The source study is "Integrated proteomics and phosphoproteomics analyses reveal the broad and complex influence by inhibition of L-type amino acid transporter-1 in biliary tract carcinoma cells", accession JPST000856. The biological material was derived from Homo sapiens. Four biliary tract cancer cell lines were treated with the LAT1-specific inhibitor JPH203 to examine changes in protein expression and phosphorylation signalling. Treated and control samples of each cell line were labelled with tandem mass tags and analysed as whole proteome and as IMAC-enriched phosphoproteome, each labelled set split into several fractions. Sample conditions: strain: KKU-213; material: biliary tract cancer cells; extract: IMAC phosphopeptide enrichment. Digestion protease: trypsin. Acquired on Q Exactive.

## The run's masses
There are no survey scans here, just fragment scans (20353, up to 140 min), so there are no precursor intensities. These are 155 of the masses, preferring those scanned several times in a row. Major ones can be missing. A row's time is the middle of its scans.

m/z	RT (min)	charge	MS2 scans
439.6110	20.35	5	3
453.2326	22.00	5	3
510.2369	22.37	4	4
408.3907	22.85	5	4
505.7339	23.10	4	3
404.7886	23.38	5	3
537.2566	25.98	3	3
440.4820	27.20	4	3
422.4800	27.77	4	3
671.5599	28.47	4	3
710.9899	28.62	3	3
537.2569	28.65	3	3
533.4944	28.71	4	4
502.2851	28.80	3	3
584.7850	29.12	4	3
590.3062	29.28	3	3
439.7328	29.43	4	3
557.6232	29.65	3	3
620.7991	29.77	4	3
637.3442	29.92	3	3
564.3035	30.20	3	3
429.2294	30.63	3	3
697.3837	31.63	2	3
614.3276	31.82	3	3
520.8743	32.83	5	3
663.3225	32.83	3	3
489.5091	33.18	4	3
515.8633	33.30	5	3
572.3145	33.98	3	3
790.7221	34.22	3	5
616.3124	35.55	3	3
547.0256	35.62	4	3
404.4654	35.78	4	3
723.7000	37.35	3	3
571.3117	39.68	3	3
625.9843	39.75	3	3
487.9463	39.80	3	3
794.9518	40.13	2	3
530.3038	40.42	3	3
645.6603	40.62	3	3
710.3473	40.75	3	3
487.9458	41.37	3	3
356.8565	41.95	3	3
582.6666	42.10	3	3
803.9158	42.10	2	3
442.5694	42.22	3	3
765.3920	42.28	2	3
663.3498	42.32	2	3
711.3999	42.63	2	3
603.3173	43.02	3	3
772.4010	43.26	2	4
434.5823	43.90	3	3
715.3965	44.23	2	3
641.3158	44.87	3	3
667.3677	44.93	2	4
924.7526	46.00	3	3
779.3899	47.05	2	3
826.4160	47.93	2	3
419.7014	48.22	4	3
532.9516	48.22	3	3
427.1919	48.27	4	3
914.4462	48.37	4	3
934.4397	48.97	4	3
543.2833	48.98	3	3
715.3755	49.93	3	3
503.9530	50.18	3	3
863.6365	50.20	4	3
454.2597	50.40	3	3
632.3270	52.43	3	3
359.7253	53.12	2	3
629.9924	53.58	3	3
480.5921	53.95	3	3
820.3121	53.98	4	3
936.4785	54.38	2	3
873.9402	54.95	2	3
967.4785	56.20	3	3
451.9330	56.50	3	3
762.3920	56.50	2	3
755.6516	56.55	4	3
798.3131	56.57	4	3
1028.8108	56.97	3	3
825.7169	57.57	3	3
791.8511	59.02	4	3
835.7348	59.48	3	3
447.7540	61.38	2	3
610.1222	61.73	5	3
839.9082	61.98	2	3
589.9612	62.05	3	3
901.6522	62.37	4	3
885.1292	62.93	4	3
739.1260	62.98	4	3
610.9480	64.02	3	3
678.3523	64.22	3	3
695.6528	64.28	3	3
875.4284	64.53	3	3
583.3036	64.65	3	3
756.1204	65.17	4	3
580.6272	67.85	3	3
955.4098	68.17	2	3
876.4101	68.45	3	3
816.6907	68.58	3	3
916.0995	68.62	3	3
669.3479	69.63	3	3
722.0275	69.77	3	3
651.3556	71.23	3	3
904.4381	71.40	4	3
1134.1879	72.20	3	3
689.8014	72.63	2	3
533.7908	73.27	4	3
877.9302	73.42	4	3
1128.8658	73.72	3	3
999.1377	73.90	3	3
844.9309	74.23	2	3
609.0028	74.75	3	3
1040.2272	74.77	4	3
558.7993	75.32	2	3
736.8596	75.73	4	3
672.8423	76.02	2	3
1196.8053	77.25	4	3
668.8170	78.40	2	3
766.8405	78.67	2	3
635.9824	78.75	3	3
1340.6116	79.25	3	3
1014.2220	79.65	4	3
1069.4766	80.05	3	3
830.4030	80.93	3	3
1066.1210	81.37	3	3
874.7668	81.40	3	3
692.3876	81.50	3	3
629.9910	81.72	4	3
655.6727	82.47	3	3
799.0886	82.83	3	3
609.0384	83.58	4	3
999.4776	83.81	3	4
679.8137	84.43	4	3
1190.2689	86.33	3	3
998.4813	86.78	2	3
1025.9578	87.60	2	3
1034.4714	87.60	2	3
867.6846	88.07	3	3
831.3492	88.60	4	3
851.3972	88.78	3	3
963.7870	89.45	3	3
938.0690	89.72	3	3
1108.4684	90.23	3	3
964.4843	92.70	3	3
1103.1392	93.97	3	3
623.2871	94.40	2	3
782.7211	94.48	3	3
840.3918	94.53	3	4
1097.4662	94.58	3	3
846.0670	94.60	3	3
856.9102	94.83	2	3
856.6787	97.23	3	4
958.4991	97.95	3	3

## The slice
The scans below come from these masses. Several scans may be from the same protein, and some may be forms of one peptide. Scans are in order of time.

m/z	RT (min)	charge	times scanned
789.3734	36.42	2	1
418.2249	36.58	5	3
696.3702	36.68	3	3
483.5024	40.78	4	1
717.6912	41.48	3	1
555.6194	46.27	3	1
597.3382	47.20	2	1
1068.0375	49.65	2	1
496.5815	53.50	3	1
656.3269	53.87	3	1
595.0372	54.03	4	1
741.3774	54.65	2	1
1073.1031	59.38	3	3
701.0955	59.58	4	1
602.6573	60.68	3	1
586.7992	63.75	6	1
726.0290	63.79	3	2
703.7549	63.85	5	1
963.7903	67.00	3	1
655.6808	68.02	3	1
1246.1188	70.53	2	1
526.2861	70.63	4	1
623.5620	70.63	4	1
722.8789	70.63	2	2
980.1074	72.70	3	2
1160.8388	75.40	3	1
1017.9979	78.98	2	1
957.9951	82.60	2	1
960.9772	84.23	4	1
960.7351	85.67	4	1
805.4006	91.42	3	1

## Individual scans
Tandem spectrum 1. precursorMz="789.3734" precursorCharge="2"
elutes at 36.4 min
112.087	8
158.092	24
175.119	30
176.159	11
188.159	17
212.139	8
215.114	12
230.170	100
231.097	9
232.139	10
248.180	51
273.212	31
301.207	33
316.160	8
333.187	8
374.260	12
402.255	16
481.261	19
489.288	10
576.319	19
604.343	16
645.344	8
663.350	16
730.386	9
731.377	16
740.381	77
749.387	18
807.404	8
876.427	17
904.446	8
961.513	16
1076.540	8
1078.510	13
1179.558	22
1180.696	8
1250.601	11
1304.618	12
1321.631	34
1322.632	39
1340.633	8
Peaks accounted for: 112.09 is imm(R-17), 158.09 is y1-17, 175.12 is y1, 215.11 is y2-17, 230.17 is cleaved tag, 232.14 is y2, 273.21 is a1, 301.21 is b1, 316.16 is y3-17, 333.19 is y3, 374.26 is a2, 402.26 is b2, 489.29 is b3, 576.32 is b4, 604.34 is y6, 645.34 is b5-18, 663.35 is b5, 730.39 is y8-98, 740.38 is precursor-98^2+, 807.40 is b7, 876.43 is b8-98, 904.45 is y10-98, 1076.54 is b10-98, 1078.51 is y12-98, 1179.56 is y13-98
Peptide call: [+229.1629]-ATSSSSGS[+79.9663]LSATGR (prob. 95%)

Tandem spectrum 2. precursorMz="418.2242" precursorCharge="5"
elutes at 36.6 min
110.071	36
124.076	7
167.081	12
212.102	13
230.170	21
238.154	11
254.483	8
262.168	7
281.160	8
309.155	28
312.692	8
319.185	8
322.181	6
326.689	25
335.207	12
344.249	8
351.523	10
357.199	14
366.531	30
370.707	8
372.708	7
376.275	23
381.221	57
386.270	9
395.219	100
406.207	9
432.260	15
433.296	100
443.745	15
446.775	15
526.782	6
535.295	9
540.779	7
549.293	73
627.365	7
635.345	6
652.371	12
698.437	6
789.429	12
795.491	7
Peaks accounted for: 110.07 is imm(H), 212.10 is PN internal, 230.17 is cleaved tag, 262.17 is b2^2+, 309.16 is PPN internal, 326.69 is b3^2+, 366.53 is b7^3+, 376.28 is y1, 386.27 is b1, 395.22 is b4^2+, 406.21 is PPNP internal, 433.30 is y2, 443.75 is b5^2+, 446.78 is y7-98^2+, 540.78 is b7-17^2+, 549.29 is b7^2+, 635.35 is b3-17, 652.37 is b3, 698.44 is y5-98, 789.43 is b4, 795.49 is y6-98
Peptide call: [+229.1629]-RHEHPPNPPVS[+79.9663]PGK[+229.1629] (prob. 99%)

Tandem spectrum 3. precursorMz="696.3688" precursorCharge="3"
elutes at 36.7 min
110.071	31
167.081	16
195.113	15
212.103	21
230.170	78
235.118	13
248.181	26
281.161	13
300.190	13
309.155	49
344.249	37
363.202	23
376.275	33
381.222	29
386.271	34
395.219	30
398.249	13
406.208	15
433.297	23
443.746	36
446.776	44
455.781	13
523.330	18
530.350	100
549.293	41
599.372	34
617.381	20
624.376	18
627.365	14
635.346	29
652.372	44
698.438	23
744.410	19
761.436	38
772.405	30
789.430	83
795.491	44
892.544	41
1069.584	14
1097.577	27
The same neutral mass as scan 2, at another charge and at about the same time. Recurring here: scan 2's b1, b3, b4, b4^2+, b5^2+, b7^2+, y1 and y2.
Peaks accounted for: 110.07 is imm(H), 195.11 is PP internal, 212.10 is PN internal, 230.17 is cleaved tag, 235.12 is HP internal, 300.19 is y4-98^2+, 309.16 is PPN internal, 376.28 is y1, 386.27 is b1, 395.22 is b4^2+, 398.25 is y6-98^2+, 406.21 is PPNP internal, 433.30 is y2, 443.75 is b5^2+, 446.78 is y7-98^2+, 523.33 is b2, 530.35 is y3, 549.29 is b7^2+, 599.37 is y4-98, 624.38 is a3, 635.35 is b3-17, 652.37 is b3, 698.44 is y5-98, 761.44 is a4, 772.41 is b4-17, 789.43 is b4, 795.49 is y6-98, 892.54 is y7-98, 1069.58 is a7, 1097.58 is b7
Peptide call: [+229.1629]-RHEHPPNPPVS[+79.9663]PGK[+229.1629] (prob. 99%)

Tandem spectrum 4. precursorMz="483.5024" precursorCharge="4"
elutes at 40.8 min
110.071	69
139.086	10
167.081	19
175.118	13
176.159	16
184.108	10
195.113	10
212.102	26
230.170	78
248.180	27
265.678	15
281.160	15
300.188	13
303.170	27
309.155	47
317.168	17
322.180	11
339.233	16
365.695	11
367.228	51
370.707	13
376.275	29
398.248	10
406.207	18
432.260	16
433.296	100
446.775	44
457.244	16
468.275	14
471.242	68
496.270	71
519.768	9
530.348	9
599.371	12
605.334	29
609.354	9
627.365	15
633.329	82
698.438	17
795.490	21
Relative to scan 3, this peptide measures about 156.10 Da lighter. Shared peaks include that scan's y1, y2 and y3. Moved by the same mass, divided by the ion's charge: scan 3's b2 to 367.23 (b1 here), b3 to 496.27 (b2 here), b4 to 633.33 (b3 here), b4^2+ to 317.17 (b3^2+ here), b5^2+ to 365.70 (b4^2+ here).
Peaks accounted for: 110.07 is imm(H), 184.11 is PN-28 internal, 195.11 is PP internal, 212.10 is PN internal, 230.17 is cleaved tag, 265.68 is y3^2+, 300.19 is y4-98^2+, 309.16 is PPN internal, 317.17 is b3^2+, 339.23 is a1, 365.70 is b4^2+, 367.23 is b1, 376.28 is y1, 398.25 is y6-98^2+, 406.21 is PPNP internal, 433.30 is y2, 446.78 is y7-98^2+, 468.28 is a2, 471.24 is b6^2+, 496.27 is b2, 519.77 is b7^2+, 530.35 is y3, 599.37 is y4-98, 605.33 is a3, 633.33 is b3, 698.44 is y5-98, 795.49 is y6-98
Peptide call: [+229.1629]-HEHPPNPPVS[+79.9663]PGK[+229.1629] (prob. 99%)

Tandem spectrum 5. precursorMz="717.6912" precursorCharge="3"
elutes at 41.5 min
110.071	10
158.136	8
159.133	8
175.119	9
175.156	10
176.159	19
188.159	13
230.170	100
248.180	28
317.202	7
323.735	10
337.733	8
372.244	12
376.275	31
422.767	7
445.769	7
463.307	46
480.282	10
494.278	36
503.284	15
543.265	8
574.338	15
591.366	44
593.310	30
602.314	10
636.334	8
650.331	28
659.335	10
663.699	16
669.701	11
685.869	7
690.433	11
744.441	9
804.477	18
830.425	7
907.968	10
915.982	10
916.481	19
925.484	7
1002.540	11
Peaks accounted for: 230.17 is cleaved tag, 317.20 is b1, 337.73 is b2^2+, 372.24 is b3-98^2+, 376.28 is y1, 463.31 is y2, 494.28 is b5-98^2+, 543.27 is b5^2+, 574.34 is y3-17, 591.37 is y3, 690.43 is y4, 804.48 is y5, 1002.54 is y7-64
Peptide call: [+229.1629]-SK[+229.1629]S[+79.9663]EDM[+15.9949]DNVQSK[+229.1629] (prob. 98%)

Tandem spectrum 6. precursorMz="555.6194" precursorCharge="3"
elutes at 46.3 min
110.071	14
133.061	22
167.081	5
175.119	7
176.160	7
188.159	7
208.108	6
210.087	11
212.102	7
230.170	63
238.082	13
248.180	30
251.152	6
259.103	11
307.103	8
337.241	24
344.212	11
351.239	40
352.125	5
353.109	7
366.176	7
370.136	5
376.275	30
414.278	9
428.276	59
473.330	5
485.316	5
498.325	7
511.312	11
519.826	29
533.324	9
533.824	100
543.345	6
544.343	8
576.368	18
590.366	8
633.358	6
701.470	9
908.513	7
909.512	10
Peaks accounted for: 133.06 is y1, 230.17 is cleaved tag, 259.10 is y3-98, 344.21 is b1, 351.24 is b2^2+, 366.18 is PGPN internal, 428.28 is b4^2+, 533.82 is b6^2+, 590.37 is b7^2+, 701.47 is b2
Peptide call: [+229.1629]-NK[+229.1629]PGPNIES[+79.9663]GN (prob. 99%)

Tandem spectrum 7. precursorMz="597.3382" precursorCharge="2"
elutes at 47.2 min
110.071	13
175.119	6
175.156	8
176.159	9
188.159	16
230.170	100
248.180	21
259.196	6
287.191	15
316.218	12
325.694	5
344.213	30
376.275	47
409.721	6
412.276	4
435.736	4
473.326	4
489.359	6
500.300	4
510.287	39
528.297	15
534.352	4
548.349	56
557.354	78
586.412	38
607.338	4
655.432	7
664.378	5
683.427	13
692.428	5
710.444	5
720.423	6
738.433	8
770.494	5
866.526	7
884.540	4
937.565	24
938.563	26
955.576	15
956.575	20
Peaks accounted for: 230.17 is cleaved tag, 259.20 is a1, 287.19 is b1, 316.22 is a2, 344.21 is b2, 376.28 is y1, 489.36 is y2, 510.29 is b4-98, 548.35 is precursor-98^2+, 586.41 is y3, 607.34 is b5-98, 655.43 is y4-98, 720.42 is b6-98
Peptide call: [+229.1629]-GGPS[+79.9663]PLK[+229.1629] (prob. 99%)

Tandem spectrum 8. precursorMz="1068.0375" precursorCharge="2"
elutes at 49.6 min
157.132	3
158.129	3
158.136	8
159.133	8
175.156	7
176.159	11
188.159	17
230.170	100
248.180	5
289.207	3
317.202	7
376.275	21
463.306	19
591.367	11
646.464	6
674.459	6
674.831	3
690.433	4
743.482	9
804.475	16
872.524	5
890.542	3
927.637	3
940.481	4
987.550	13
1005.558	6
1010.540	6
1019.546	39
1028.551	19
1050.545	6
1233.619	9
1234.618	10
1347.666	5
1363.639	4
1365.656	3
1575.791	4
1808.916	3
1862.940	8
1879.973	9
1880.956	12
Compared with scan 5, this peptide measures about 15.99 Da lighter. Recurring here: that scan's b1, y1, y2, y3, y4 and y5.
Peaks accounted for: 230.17 is cleaved tag, 289.21 is a1, 317.20 is b1, 376.28 is y1, 463.31 is y2, 591.37 is y3, 646.46 is a2, 674.46 is b2, 690.43 is y4, 743.48 is b3-98, 804.48 is y5, 872.52 is b4-98, 987.55 is b5-98, 1050.55 is y7, 1233.62 is b7-98, 1234.62 is b7-98 isotope, 1347.67 is b8-98, 1363.64 is y10-98
Peptide call: [+229.1629]-SK[+229.1629]S[+79.9663]EDMDNVQSK[+229.1629] (prob. 99%)

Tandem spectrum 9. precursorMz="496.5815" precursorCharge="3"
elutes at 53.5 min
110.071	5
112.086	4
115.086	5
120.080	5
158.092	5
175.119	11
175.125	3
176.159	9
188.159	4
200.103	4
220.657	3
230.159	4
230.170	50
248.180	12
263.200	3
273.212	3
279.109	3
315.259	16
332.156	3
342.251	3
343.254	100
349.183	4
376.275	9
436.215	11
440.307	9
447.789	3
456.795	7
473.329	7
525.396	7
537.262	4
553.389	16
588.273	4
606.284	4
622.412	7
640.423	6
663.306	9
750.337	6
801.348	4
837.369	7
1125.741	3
Peaks accounted for: 112.09 is imm(R-17), 158.09 is y1-17, 175.12 is y1, 230.17 is cleaved tag, 315.26 is a1, 332.16 is y3-17, 343.25 is b1, 349.18 is y3, 436.22 is y4, 440.31 is b2, 525.40 is a3, 537.26 is y5, 553.39 is b3, 606.28 is y6-98, 622.41 is b4-18, 640.42 is b4, 663.31 is y7-98, 750.34 is y8-98, 837.37 is y9-98
Peptide call: [+229.1629]-LPISSGS[+79.9663]TSSSR (prob. 90%); alternatively [+229.1629]-LPISS[+79.9663]GSTSSSR (prob. 5%)

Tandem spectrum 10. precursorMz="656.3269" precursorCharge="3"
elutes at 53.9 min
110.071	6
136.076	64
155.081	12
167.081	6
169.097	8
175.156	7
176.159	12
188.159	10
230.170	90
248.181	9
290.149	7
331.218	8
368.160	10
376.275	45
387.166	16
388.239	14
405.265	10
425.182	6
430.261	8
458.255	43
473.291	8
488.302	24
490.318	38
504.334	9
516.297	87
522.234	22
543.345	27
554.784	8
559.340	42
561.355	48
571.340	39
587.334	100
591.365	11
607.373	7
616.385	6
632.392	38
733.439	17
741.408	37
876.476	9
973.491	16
Peaks accounted for: 136.08 is imm(Y), 155.08 is PG internal, 169.10 is AP internal, 230.17 is cleaved tag, 331.22 is b1, 376.28 is y1, 388.24 is b2, 473.29 is y2-17, 488.30 is a3, 490.32 is y2, 516.30 is b3, 543.35 is y3-18, 559.34 is a4, 561.36 is y3, 587.33 is b4, 632.39 is y4, 733.44 is y5, 741.41 is b6, 973.49 is b8-98
Peptide call: [+229.1629]-TGQAPGYS[+79.9663]YTAANK[+229.1629] (prob. 90%); alternatively [+229.1629]-TGQAPGYSY[+79.9663]TAANK[+229.1629] (prob. 5%)

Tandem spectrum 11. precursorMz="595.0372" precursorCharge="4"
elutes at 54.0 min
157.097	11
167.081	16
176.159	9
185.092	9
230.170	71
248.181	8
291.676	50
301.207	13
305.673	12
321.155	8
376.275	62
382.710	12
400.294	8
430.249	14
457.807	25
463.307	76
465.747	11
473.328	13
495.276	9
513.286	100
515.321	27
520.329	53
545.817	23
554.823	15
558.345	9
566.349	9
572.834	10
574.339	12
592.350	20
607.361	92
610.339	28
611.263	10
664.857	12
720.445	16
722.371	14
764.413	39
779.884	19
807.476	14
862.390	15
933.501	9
Peaks accounted for: 230.17 is cleaved tag, 376.28 is y1, 400.29 is b3^2+, 457.81 is b4^2+, 463.31 is y2, 515.32 is b5^2+, 572.83 is b6^2+, 574.34 is y3-18, 592.35 is y3, 664.86 is b8-98^2+, 722.37 is b9-98^2+, 779.88 is b10-98^2+
Peptide call: [+229.1629]-VK[+229.1629]LDDDS[+79.9663]DDDEESK[+229.1629] (prob. 99%)

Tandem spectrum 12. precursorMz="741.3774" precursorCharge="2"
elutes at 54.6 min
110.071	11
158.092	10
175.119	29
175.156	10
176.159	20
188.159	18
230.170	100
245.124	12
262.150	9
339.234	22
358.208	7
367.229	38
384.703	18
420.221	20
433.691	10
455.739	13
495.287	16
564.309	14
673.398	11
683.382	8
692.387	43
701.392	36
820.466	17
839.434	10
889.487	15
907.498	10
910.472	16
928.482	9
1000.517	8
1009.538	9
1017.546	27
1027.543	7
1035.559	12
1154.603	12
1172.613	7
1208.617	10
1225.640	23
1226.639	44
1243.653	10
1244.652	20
Peaks accounted for: 110.07 is imm(H), 158.09 is y1-17, 175.12 is y1, 230.17 is cleaved tag, 245.12 is y2-17, 262.15 is y2, 339.23 is a1, 358.21 is y3-17, 367.23 is b1, 384.70 is b5-98^2+, 420.22 is b6-98^2+, 433.69 is b5^2+, 455.74 is b7-98^2+, 495.29 is b2, 564.31 is b3-98, 673.40 is y7, 692.39 is precursor-98^2+, 820.47 is y8, 839.43 is b6-98, 889.49 is y9-98, 910.47 is b7-98, 1009.54 is b8-98, 1017.55 is y10-98
Peptide call: [+229.1629]-HQS[+79.9663]FGAAVLSR (prob. 99%)

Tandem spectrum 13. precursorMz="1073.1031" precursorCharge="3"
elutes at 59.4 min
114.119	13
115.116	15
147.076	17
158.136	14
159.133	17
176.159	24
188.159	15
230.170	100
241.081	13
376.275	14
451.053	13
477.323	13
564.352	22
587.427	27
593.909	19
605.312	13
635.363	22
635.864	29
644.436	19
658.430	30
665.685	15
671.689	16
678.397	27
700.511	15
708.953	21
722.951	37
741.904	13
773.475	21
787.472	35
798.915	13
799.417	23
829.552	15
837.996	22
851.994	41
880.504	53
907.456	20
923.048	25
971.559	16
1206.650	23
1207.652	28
Peaks accounted for: no ion series assigned
Peptide call: no peptide assigned

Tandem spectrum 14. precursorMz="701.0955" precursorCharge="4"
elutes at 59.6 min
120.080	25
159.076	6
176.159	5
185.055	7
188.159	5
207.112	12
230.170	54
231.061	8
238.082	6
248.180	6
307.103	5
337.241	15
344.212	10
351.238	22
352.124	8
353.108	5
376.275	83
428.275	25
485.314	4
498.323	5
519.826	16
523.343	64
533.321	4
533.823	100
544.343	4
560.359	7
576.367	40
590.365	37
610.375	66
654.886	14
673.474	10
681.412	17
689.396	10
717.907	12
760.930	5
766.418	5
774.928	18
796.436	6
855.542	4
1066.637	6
Compared with scan 6, this peptide measures about 1136.52 Da heavier. Shared peaks include that scan's b1, b2^2+, b4^2+, b6^2+ and b7^2+.
Peaks accounted for: 120.08 is imm(F), 159.08 is AS internal, 230.17 is cleaved tag, 231.06 is DD internal, 344.21 is b1, 351.24 is b2^2+, 376.28 is y1, 428.28 is b4^2+, 523.34 is y2, 533.82 is b6^2+, 590.37 is b7^2+, 610.38 is y3, 654.89 is b8^2+, 673.47 is a2, 681.41 is y4, 689.40 is b9-98^2+, 717.91 is b10-98^2+, 774.93 is b11-98^2+, 796.44 is y5, 855.54 is b4, 1066.64 is b6
Peptide call: [+229.1629]-NK[+229.1629]PGPNIES[+79.9663]GNEDDDASFK[+229.1629] (prob. 99%)

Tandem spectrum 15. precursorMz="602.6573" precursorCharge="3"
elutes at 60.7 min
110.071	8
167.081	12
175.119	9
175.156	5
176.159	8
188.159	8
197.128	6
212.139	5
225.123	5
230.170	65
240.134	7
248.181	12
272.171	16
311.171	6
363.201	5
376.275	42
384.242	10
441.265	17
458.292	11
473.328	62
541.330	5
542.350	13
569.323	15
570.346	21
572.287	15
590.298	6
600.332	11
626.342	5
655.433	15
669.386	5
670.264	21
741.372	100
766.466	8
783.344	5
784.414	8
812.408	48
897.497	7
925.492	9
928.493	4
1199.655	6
Peaks accounted for: 230.17 is cleaved tag, 376.28 is y1, 384.24 is b2, 441.27 is b3, 473.33 is y2, 541.33 is a4, 542.35 is y3-98, 569.32 is b4, 626.34 is b5, 655.43 is y4-98, 741.37 is b6, 784.41 is a7, 812.41 is b7, 897.50 is a8, 925.49 is b8
Peptide call: [+229.1629]-PGGQGDAIQLS[+79.9663]PK[+229.1629] (prob. 99%)

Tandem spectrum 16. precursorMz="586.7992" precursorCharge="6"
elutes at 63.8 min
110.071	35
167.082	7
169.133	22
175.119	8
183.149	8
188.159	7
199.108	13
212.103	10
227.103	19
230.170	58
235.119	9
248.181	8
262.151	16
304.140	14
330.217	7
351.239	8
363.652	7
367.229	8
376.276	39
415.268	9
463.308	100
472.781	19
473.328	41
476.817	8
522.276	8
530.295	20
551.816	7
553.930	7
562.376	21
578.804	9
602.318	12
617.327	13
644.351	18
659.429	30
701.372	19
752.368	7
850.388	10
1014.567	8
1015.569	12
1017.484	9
Peaks accounted for: 110.07 is imm(H), 199.11 is TP internal, 227.10 is EP internal, 230.17 is cleaved tag, 235.12 is PH internal, 330.22 is y4^2+, 351.24 is b2^2+, 376.28 is y1, 415.27 is b3^2+, 463.31 is y2, 472.78 is b4^2+, 530.30 is b5^2+, 562.38 is y3, 578.80 is b6-18^2+, 644.35 is b7^2+, 659.43 is y4, 701.37 is b8^2+
Peptide call: [+229.1629]-NK[+229.1629]QDDDLNC[+57.0215]EPLS[+79.9663]PHNITPEPVSK[+229.1629] at M+1 (prob. 45%); alternatively [+229.1629]-NK[+229.1629]QDDDLNC[+57.0215]EPLSPHNIT[+79.9663]PEPVSK[+229.1629] at M+1 (prob. 35%); alternatively [+229.1629]-NK[+229.1629]QDDDLNC[+57.0215]EPLS[+79.9663]PHN[+0.9840]ITPEPVSK[+229.1629] (prob. 5%)

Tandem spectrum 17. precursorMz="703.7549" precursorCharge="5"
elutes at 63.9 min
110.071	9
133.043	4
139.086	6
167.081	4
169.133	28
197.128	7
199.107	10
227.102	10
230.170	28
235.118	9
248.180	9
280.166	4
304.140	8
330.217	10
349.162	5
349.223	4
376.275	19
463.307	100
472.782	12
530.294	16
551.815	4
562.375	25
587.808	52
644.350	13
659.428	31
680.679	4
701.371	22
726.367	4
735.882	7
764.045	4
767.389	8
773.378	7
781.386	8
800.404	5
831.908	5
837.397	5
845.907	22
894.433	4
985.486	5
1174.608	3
Peaks accounted for: 110.07 is imm(H), 133.04 is imm(C(cam)), 169.13 is PV-28 internal, 197.13 is PV internal, 199.11 is TP internal, 227.10 is EP internal, 230.17 is cleaved tag, 235.12 is PH internal, 330.22 is y4^2+, 349.16 is PHN internal, 376.28 is y1, 463.31 is y2, 472.78 is b4^2+, 530.29 is b5^2+, 562.38 is y3, 587.81 is b6^2+, 644.35 is b7^2+, 659.43 is y4, 701.37 is b8^2+, 781.39 is b9^2+, 837.40 is b10-17^2+, 845.91 is b10^2+, 894.43 is b11^2+, 985.49 is b13-98^2+, 1174.61 is b6
Peptide call: [+229.1629]-NK[+229.1629]QDDDLNC[+57.0215]EPLS[+79.9663]PHNITPEPVSK[+229.1629] (prob. 75%); alternatively [+229.1629]-NK[+229.1629]QDDDLNC[+57.0215]EPLSPHNIT[+79.9663]PEPVSK[+229.1629] (prob. 20%)

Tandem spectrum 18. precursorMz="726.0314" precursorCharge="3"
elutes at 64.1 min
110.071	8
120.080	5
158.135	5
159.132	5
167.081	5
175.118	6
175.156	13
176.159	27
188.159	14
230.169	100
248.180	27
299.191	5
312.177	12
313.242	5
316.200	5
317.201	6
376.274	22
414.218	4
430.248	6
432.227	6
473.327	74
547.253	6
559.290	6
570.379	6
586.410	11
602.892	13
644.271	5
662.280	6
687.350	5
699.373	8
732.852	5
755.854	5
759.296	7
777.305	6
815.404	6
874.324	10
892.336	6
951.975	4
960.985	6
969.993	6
Peaks accounted for: 120.08 is imm(F), 230.17 is cleaved tag, 376.27 is y1, 414.22 is b2-98, 473.33 is y2, 586.41 is y3, 602.89 is y6^2+, 644.27 is b4-98, 759.30 is b5-98, 874.32 is b6-98
Peptide call: [+229.1629]-S[+79.9663]DDDDDFNK[+229.1629]LPK[+229.1629] (prob. 99%)

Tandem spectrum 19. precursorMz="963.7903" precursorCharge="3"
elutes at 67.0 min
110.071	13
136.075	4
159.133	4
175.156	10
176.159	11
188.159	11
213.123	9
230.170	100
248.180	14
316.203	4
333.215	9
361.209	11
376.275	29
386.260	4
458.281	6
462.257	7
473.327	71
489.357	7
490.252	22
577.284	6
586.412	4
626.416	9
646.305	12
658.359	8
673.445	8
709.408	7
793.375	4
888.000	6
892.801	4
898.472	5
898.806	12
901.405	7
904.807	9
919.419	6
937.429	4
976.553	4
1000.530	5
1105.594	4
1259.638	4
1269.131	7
Peaks accounted for: 230.17 is cleaved tag, 333.22 is a1, 361.21 is b1, 376.28 is y1, 462.26 is a2, 473.33 is y2, 490.25 is b2, 577.28 is b3, 586.41 is y3, 646.31 is b4-98, 673.45 is y4, 793.38 is b5-98, 888.00 is y12^2+, 976.55 is y7, 1105.59 is y8
Peptide call: [+229.1629]-MESS[+79.9663]FGS[+79.9663]PSK[+229.1629]QESSESLPK[+229.1629] (prob. 55%); alternatively [+229.1629]-MESSFGS[+79.9663]PS[+79.9663]K[+229.1629]QESSESLPK[+229.1629] (prob. 25%); alternatively [+229.1629]-MESS[+79.9663]FGSPS[+79.9663]K[+229.1629]QESSESLPK[+229.1629] (prob. 15%)

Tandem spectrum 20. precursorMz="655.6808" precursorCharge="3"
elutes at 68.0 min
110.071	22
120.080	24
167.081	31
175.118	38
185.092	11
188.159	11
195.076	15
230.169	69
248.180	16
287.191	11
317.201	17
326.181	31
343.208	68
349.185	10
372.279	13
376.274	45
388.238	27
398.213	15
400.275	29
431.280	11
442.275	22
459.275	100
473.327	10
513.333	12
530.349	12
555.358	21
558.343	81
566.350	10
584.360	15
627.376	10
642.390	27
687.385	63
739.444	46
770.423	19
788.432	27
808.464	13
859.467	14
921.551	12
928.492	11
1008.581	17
Peaks accounted for: 167.08 is PS-18 internal, 175.12 is y1, 185.09 is PS internal, 230.17 is cleaved tag, 317.20 is b1, 326.18 is y3-17, 343.21 is y3, 388.24 is b2, 431.28 is a3, 442.28 is y4, 459.28 is b3, 530.35 is a4, 555.36 is y5, 558.34 is b4, 642.39 is y6, 687.39 is b5, 739.44 is y7, 770.42 is b6-18, 788.43 is b6, 808.46 is y8-98, 859.47 is b7, 921.55 is y9-98, 928.49 is b8-18, 1008.58 is y10-98
Peptide call: [+229.1629]-SAAVETASLS[+79.9663]PSLVPAR (prob. 98%)

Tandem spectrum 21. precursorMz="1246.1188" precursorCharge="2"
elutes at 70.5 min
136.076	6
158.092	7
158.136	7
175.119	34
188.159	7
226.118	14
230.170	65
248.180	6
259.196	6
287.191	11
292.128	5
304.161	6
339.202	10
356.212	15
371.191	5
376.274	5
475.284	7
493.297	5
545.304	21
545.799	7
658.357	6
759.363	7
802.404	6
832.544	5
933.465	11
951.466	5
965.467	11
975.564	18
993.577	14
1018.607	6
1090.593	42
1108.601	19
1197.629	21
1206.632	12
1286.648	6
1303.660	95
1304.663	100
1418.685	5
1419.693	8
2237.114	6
Peaks accounted for: 136.08 is imm(Y), 158.09 is y1-17, 175.12 is y1, 226.12 is PQ internal, 230.17 is cleaved tag, 259.20 is a1, 287.19 is b1, 292.13 is YQ internal, 304.16 is y2, 339.20 is PQL internal, 356.21 is b2-98, 371.19 is QEI internal, 545.30 is y4, 658.36 is b8-98^2+, 759.36 is PQLYQE internal, 802.40 is y6, 965.47 is y7, 975.56 is b5-98, 1090.59 is b6-98, 1303.66 is y10, 1304.66 is y10 isotope, 1418.69 is y11, 1419.69 is y11 isotope
Peptide call: [+229.1629]-GS[+79.9663]FK[+229.1629]DDPQLYQEIQER (prob. 99%)

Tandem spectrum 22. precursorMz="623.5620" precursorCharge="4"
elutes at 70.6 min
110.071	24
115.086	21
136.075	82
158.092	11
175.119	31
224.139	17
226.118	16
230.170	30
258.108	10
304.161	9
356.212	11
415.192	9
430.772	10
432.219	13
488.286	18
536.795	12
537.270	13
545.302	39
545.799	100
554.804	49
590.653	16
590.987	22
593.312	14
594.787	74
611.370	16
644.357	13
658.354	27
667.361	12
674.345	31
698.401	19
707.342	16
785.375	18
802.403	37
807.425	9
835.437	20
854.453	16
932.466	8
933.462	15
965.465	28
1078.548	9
Same neutral mass as scan 21, in a different charge state and at about the same time. Recurring here: scan 21's y1, y2, y4, y6 and y7.
Peaks accounted for: 136.08 is imm(Y), 158.09 is y1-17, 175.12 is y1, 226.12 is PQ internal, 230.17 is cleaved tag, 258.11 is QE internal, 304.16 is y2, 356.21 is b2-98, 415.19 is y3-17, 430.77 is b4-98^2+, 432.22 is y3, 488.29 is b5-98^2+, 537.27 is b5^2+, 545.30 is y4, 545.80 is b6-98^2+, 594.79 is b6^2+, 658.35 is b8-98^2+, 674.35 is y5, 707.34 is b8^2+, 785.38 is y6-17, 802.40 is y6, 965.47 is y7, 1078.55 is y8
Peptide call: [+229.1629]-GS[+79.9663]FK[+229.1629]DDPQLYQEIQER (prob. 99%)

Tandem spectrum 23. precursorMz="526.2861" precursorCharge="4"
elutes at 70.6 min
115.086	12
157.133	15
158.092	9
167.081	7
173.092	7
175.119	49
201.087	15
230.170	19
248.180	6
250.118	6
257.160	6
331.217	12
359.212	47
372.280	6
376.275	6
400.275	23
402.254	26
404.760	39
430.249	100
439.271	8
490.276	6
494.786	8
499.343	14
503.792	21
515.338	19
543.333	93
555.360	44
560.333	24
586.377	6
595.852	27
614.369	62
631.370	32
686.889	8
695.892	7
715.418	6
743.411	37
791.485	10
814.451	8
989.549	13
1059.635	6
Peaks accounted for: 158.09 is y1-17, 173.09 is AE-28 internal, 175.12 is y1, 201.09 is AE internal, 230.17 is cleaved tag, 257.16 is y2-17, 331.22 is a1, 359.21 is b1, 402.25 is a2, 404.76 is y7^2+, 430.25 is b2, 439.27 is y8-98^2+, 503.79 is y9-98^2+, 515.34 is a3, 543.33 is b3, 555.36 is y5, 560.33 is y10-98^2+, 586.38 is a4, 595.85 is y11-98^2+, 614.37 is b4, 631.37 is y12-98^2+, 695.89 is y13-98^2+, 715.42 is a5, 743.41 is b5, 791.49 is y7-17, 814.45 is b6
Peptide call: [+229.1629]-EALAEAALES[+79.9663]PRPALVR (prob. 99%)

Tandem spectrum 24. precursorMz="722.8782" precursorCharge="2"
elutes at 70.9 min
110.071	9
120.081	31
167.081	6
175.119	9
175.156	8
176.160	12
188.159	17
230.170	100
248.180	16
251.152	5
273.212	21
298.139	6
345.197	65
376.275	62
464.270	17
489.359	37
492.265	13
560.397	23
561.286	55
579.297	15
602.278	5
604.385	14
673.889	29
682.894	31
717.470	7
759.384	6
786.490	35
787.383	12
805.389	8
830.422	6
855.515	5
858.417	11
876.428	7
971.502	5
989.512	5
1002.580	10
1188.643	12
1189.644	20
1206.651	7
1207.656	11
Peaks accounted for: 120.08 is imm(F), 230.17 is cleaved tag, 298.14 is PEA internal, 345.20 is b1, 376.28 is y1, 464.27 is a2, 489.36 is y2, 492.27 is b2, 560.40 is y3, 561.29 is b3-98, 673.89 is precursor-98^2+, 786.49 is y5, 787.38 is b5-98, 855.52 is y6-98, 858.42 is b6-98, 971.50 is b7-98, 1002.58 is y7-98
Peptide call: [+229.1629]-DFS[+79.9663]PEALK[+229.1629] (prob. 99%)

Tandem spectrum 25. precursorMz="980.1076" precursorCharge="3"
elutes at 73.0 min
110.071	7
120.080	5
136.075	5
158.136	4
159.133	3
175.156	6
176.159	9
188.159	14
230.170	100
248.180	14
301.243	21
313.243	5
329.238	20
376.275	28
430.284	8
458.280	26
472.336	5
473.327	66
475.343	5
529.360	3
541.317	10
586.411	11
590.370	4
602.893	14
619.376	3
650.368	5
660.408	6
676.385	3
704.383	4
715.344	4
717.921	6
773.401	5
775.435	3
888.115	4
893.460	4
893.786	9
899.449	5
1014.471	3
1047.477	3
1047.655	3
Peaks accounted for: 120.08 is imm(F), 136.08 is imm(Y), 230.17 is cleaved tag, 301.24 is a1, 329.24 is b1, 376.28 is y1, 430.28 is a2, 458.28 is b2, 472.34 is y4^2+, 473.33 is y2, 529.36 is y5^2+, 541.32 is b3-64, 586.41 is y3, 602.89 is y6^2+, 619.38 is FNK[+229.1629] internal, 660.41 is y7^2+, 704.38 is b4-64, 717.92 is y8^2+, 775.44 is y9^2+
Peptide call: [+229.1629]-VEM[+15.9949]YS[+79.9663]GS[+79.9663]DDDDDFNK[+229.1629]LPK[+229.1629] (prob. 35%); alternatively [+229.1629]-VEM[+15.9949]Y[+79.9663]SGS[+79.9663]DDDDDFNK[+229.1629]LPK[+229.1629] (prob. 30%); alternatively [+229.1629]-VEM[+15.9949]Y[+79.9663]S[+79.9663]GSDDDDDFNK[+229.1629]LPK[+229.1629] (prob. 30%)

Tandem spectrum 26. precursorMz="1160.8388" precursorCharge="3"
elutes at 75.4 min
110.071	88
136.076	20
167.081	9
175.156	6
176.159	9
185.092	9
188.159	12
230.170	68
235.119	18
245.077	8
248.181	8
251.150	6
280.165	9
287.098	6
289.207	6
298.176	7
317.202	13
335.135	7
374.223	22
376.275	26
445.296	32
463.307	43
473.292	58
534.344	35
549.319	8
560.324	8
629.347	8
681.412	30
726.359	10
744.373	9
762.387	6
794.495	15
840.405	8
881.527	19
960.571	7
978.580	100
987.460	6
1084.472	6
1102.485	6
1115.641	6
Peaks accounted for: 110.07 is imm(H), 136.08 is imm(Y), 167.08 is PS-18 internal, 185.09 is PS internal, 230.17 is cleaved tag, 235.12 is HP internal, 245.08 is ED internal, 251.15 is LH internal, 280.17 is PSL-18 internal, 287.10 is DGN internal, 289.21 is a1, 298.18 is PSL internal, 317.20 is b1, 335.14 is GNY internal, 374.22 is b2, 376.28 is y1, 445.30 is a3, 463.31 is y2, 473.29 is b3, 534.34 is y3, 549.32 is y8-18^2+, 560.32 is b4, 629.35 is b5-98, 681.41 is y4, 744.37 is b6-98, 794.50 is y5, 881.53 is y6, 960.57 is y7-18, 978.58 is y7, 987.46 is b8-98, 1102.49 is b9-98, 1115.64 is y8
Peptide call: [+229.1629]-SGVSS[+79.9663]DNEDDDDEEDGNYLHPSLFASK[+229.1629] (prob. 95%)

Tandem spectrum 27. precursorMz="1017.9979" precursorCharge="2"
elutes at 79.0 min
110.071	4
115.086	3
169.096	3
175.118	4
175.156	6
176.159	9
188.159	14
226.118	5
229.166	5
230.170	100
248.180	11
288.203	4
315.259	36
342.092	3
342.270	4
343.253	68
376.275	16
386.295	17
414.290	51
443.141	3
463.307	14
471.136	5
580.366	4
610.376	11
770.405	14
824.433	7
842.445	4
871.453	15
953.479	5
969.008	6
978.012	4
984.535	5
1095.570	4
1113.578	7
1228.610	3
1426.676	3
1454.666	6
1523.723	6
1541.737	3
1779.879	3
Peaks accounted for: 169.10 is AP internal, 230.17 is cleaved tag, 315.26 is a1, 343.25 is b1, 376.28 is y1, 386.30 is a2, 414.29 is b2, 463.31 is y2, 580.37 is b4-98, 610.38 is y3, 770.41 is y4, 824.43 is b6-98, 871.45 is y5, 953.48 is b7-98, 969.01 is precursor-98^2+, 984.54 is y6, 1095.57 is y7-18, 1113.58 is y7, 1228.61 is y8, 1426.68 is y10-98, 1523.72 is y11-98
Peptide call: [+229.1629]-LAPS[+79.9663]EDELTC[+57.0215]FSK[+229.1629] (prob. 99%)

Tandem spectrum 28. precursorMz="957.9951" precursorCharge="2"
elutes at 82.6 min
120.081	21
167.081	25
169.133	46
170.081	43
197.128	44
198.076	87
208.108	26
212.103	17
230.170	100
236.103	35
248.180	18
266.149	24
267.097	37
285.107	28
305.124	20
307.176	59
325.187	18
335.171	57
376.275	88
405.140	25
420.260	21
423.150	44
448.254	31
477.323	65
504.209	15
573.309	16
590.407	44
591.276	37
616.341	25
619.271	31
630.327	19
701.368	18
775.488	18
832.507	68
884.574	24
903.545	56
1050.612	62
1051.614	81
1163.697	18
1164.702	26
Peaks accounted for: no ion series assigned
Peptide call: no peptide assigned

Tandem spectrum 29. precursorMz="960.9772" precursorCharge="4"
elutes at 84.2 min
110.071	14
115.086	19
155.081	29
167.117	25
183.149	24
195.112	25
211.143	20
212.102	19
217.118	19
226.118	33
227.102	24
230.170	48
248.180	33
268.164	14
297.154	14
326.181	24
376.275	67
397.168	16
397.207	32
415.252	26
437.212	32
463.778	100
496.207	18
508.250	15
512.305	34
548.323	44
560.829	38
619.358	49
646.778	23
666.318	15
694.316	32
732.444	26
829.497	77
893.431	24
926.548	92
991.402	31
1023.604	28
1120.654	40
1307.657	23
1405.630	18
Peaks accounted for: 110.07 is imm(H), 155.08 is PG internal, 167.12 is PP-28 internal, 183.15 is LP-28 internal, 195.11 is PP internal, 211.14 is LP internal, 212.10 is PGG internal, 226.12 is PQ internal, 227.10 is EP internal, 230.17 is cleaved tag, 268.16 is GLP internal, 297.15 is PQA internal, 376.28 is y1, 397.17 is b1, 397.21 is PGLE internal, 415.25 is y6^2+, 437.21 is PGGPQ internal, 463.78 is y7^2+, 496.21 is b7^2+, 508.25 is PGGPQA internal, 512.31 is y8^2+, 548.32 is y3, 560.83 is y9^2+, 619.36 is y4, 646.78 is b10^2+, 694.32 is b11-18^2+, 732.44 is y5, 829.50 is y6, 893.43 is b7-98, 926.55 is y7, 991.40 is b7, 1023.60 is y8, 1120.65 is y9, 1307.66 is b11-98, 1405.63 is b11
Peptide call: [+229.1629]-S[+79.9663]PSHSGEPFGLPGLEPEPGGPQAGEPPPPLAGDK[+229.1629] (prob. 80%)

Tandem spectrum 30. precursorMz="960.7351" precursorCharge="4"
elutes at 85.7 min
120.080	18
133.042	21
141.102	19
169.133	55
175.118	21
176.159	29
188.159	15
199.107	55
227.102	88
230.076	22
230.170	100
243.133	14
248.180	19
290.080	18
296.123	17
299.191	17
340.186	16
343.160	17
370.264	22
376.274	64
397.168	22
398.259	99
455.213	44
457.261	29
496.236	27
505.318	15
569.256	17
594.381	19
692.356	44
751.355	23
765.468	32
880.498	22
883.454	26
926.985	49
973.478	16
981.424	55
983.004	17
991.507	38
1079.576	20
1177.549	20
Peaks accounted for: 120.08 is imm(F), 133.04 is imm(C(cam)), 199.11 is EP-28 internal, 227.10 is EP internal, 230.08 is DN internal, 230.17 is cleaved tag, 243.13 is EI internal, 290.08 is C[+57.0215]E internal, 340.19 is PEI internal, 343.16 is IDN internal, 376.27 is y1, 397.17 is b1, 398.26 is b2-98, 455.21 is PEID internal, 496.24 is b2, 505.32 is y2, 569.26 is PEIDN internal, 594.38 is b4-98, 692.36 is b4, 765.47 is y4, 880.50 is y5, 883.45 is b6-98, 926.99 is y12^2+, 981.42 is b6, 991.51 is y13^2+, 1079.58 is b8-98, 1177.55 is b8
Peptide call: [+229.1629]-S[+79.9663]VPVC[+57.0215]EPVPEIDNIEPSSNK[+229.1629]DDDFLEK[+229.1629] (prob. 90%)

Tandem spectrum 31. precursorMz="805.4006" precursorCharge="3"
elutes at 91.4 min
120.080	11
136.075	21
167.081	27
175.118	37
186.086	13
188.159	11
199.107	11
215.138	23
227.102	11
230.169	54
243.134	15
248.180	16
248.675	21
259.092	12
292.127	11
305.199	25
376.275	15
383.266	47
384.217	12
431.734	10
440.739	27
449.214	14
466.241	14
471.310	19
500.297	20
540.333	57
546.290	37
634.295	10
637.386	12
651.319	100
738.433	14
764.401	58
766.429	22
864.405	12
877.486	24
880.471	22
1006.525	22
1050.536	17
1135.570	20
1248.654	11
Peaks accounted for: 136.08 is imm(Y), 175.12 is y1, 186.09 is GQ internal, 199.11 is PE-28 internal, 215.14 is TL internal, 227.10 is PE internal, 230.17 is cleaved tag, 243.13 is LE internal, 259.09 is EE internal, 292.13 is QY internal, 440.74 is b6-98^2+, 449.21 is y3-17, 466.24 is y3, 471.31 is b2, 540.33 is b3-98, 634.30 is y5-17, 637.39 is b4-98, 651.32 is y5, 764.40 is y6, 766.43 is b5-98, 864.41 is b5, 877.49 is y7, 880.47 is b6-98, 1006.53 is y8, 1135.57 is y9, 1248.65 is y10
Peptide call: [+42.0106]-AK[+229.1629]S[+79.9663]PENSTLEEILGQYQR (prob. 99%)

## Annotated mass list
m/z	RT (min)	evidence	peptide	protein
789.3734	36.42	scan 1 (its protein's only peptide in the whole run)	[+229.1629]-ATSSSSGS[+79.9663]LSATGR	LMNB2 (rests on one peptide)
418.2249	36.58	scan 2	[+229.1629]-RHEHPPNPPVS[+79.9663]PGK[+229.1629]	ATF7IP
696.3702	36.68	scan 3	[+229.1629]-RHEHPPNPPVS[+79.9663]PGK[+229.1629]	ATF7IP
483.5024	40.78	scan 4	[+229.1629]-HEHPPNPPVS[+79.9663]PGK[+229.1629]	ATF7IP
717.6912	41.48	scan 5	[+229.1629]-SK[+229.1629]S[+79.9663]EDM[+15.9949]DNVQSK[+229.1629]	ATF7IP
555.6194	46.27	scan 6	[+229.1629]-NK[+229.1629]PGPNIES[+79.9663]GN	EIF5B
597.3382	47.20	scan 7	[+229.1629]-GGPS[+79.9663]PLK[+229.1629]	ADGRG1 (or a close relative)
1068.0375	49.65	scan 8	[+229.1629]-SK[+229.1629]S[+79.9663]EDMDNVQSK[+229.1629]	ATF7IP
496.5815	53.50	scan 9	[+229.1629]-LPISSGS[+79.9663]TSSSR (site uncertain)	ADGRG1
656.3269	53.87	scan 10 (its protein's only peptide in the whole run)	[+229.1629]-TGQAPGYS[+79.9663]YTAANK[+229.1629] (site uncertain)	CYCS (rests on one peptide)
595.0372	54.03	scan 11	[+229.1629]-VK[+229.1629]LDDDS[+79.9663]DDDEESK[+229.1629]	SFSWAP
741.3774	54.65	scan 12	[+229.1629]-HQS[+79.9663]FGAAVLSR	ARHGEF16
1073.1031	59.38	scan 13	unknown	-
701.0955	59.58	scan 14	[+229.1629]-NK[+229.1629]PGPNIES[+79.9663]GNEDDDASFK[+229.1629]	EIF5B
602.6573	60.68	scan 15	[+229.1629]-PGGQGDAIQLS[+79.9663]PK[+229.1629]	ARHGEF16
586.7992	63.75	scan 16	[+229.1629]-NK[+229.1629]QDDDLNC[+57.0215]EPLS[+79.9663]PHNITPEPVSK[+229.1629] at M+1 (modification uncertain)	ATF7IP
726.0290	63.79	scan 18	[+229.1629]-S[+79.9663]DDDDDFNK[+229.1629]LPK[+229.1629]	EIF5B
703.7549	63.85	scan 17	[+229.1629]-NK[+229.1629]QDDDLNC[+57.0215]EPLS[+79.9663]PHNITPEPVSK[+229.1629] (site uncertain)	ATF7IP
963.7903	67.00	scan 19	[+229.1629]-MESS[+79.9663]FGS[+79.9663]PSK[+229.1629]QESSESLPK[+229.1629] (site uncertain)	ATF7IP
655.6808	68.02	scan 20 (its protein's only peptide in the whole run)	[+229.1629]-SAAVETASLS[+79.9663]PSLVPAR	CLEC16A (rests on one peptide)
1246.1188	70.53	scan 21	[+229.1629]-GS[+79.9663]FK[+229.1629]DDPQLYQEIQER	ARHGEF16
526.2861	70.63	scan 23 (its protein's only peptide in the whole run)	[+229.1629]-EALAEAALES[+79.9663]PRPALVR	NHERF1 (rests on one peptide)
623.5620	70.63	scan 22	[+229.1629]-GS[+79.9663]FK[+229.1629]DDPQLYQEIQER	ARHGEF16
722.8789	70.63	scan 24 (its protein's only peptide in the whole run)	[+229.1629]-DFS[+79.9663]PEALK[+229.1629]	EIF3H (rests on one peptide)
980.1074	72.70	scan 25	[+229.1629]-VEM[+15.9949]YS[+79.9663]GS[+79.9663]DDDDDFNK[+229.1629]LPK[+229.1629] (site uncertain)	EIF5B
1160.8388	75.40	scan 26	[+229.1629]-SGVSS[+79.9663]DNEDDDDEEDGNYLHPSLFASK[+229.1629]	SFSWAP
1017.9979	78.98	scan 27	[+229.1629]-LAPS[+79.9663]EDELTC[+57.0215]FSK[+229.1629]	ATF7IP
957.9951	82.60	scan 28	unknown	-
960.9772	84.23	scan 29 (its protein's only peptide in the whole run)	[+229.1629]-S[+79.9663]PSHSGEPFGLPGLEPEPGGPQAGEPPPPLAGDK[+229.1629] (uncertain)	ZNF48, if the peptide is right (rests on one peptide)
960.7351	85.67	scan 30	[+229.1629]-S[+79.9663]VPVC[+57.0215]EPVPEIDNIEPSSNK[+229.1629]DDDFLEK[+229.1629]	ATF7IP
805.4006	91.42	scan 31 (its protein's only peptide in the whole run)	[+42.0106]-AK[+229.1629]S[+79.9663]PENSTLEEILGQYQR	SDCCAG8 (rests on one peptide)

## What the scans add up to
- Scans 2, 3, 4, 5, 8, 16, 17, 19, 27 and 30: 7 peptides of Activating transcription factor 7-interacting protein 1 (ATF7IP, Q6VMQ6). These scans cover residues 101-124, 293-319, 442-454, 471-489, 557-568 and 663-676 of its 1270 residues.
- Scans 6, 14, 18 and 25: 4 peptides of Eukaryotic translation initiation factor 5B (EIF5B, O60841). These scans cover residues 131-148 and 206-224 of its 1220 residues.
- Scans 7 and 9: 2 peptides of Adhesion G-protein coupled receptor G1 (ADGRG1, Q9Y653). These scans cover residues 667-673 and 681-692 of its 693 residues. 1 of the peptides could also come from a close relative.
- Scans 11 and 26: 2 peptides of Splicing factor, suppressor of white-apricot homolog (SFSWAP, Q12872). These scans cover residues 279-305 and 598-611 of its 951 residues.
- Scans 12, 15, 21 and 22: 3 peptides of Rho guanine nucleotide exchange factor 16 (ARHGEF16, Q5VV41). These scans cover residues 105-115, 164-176 and 207-222 of its 709 residues.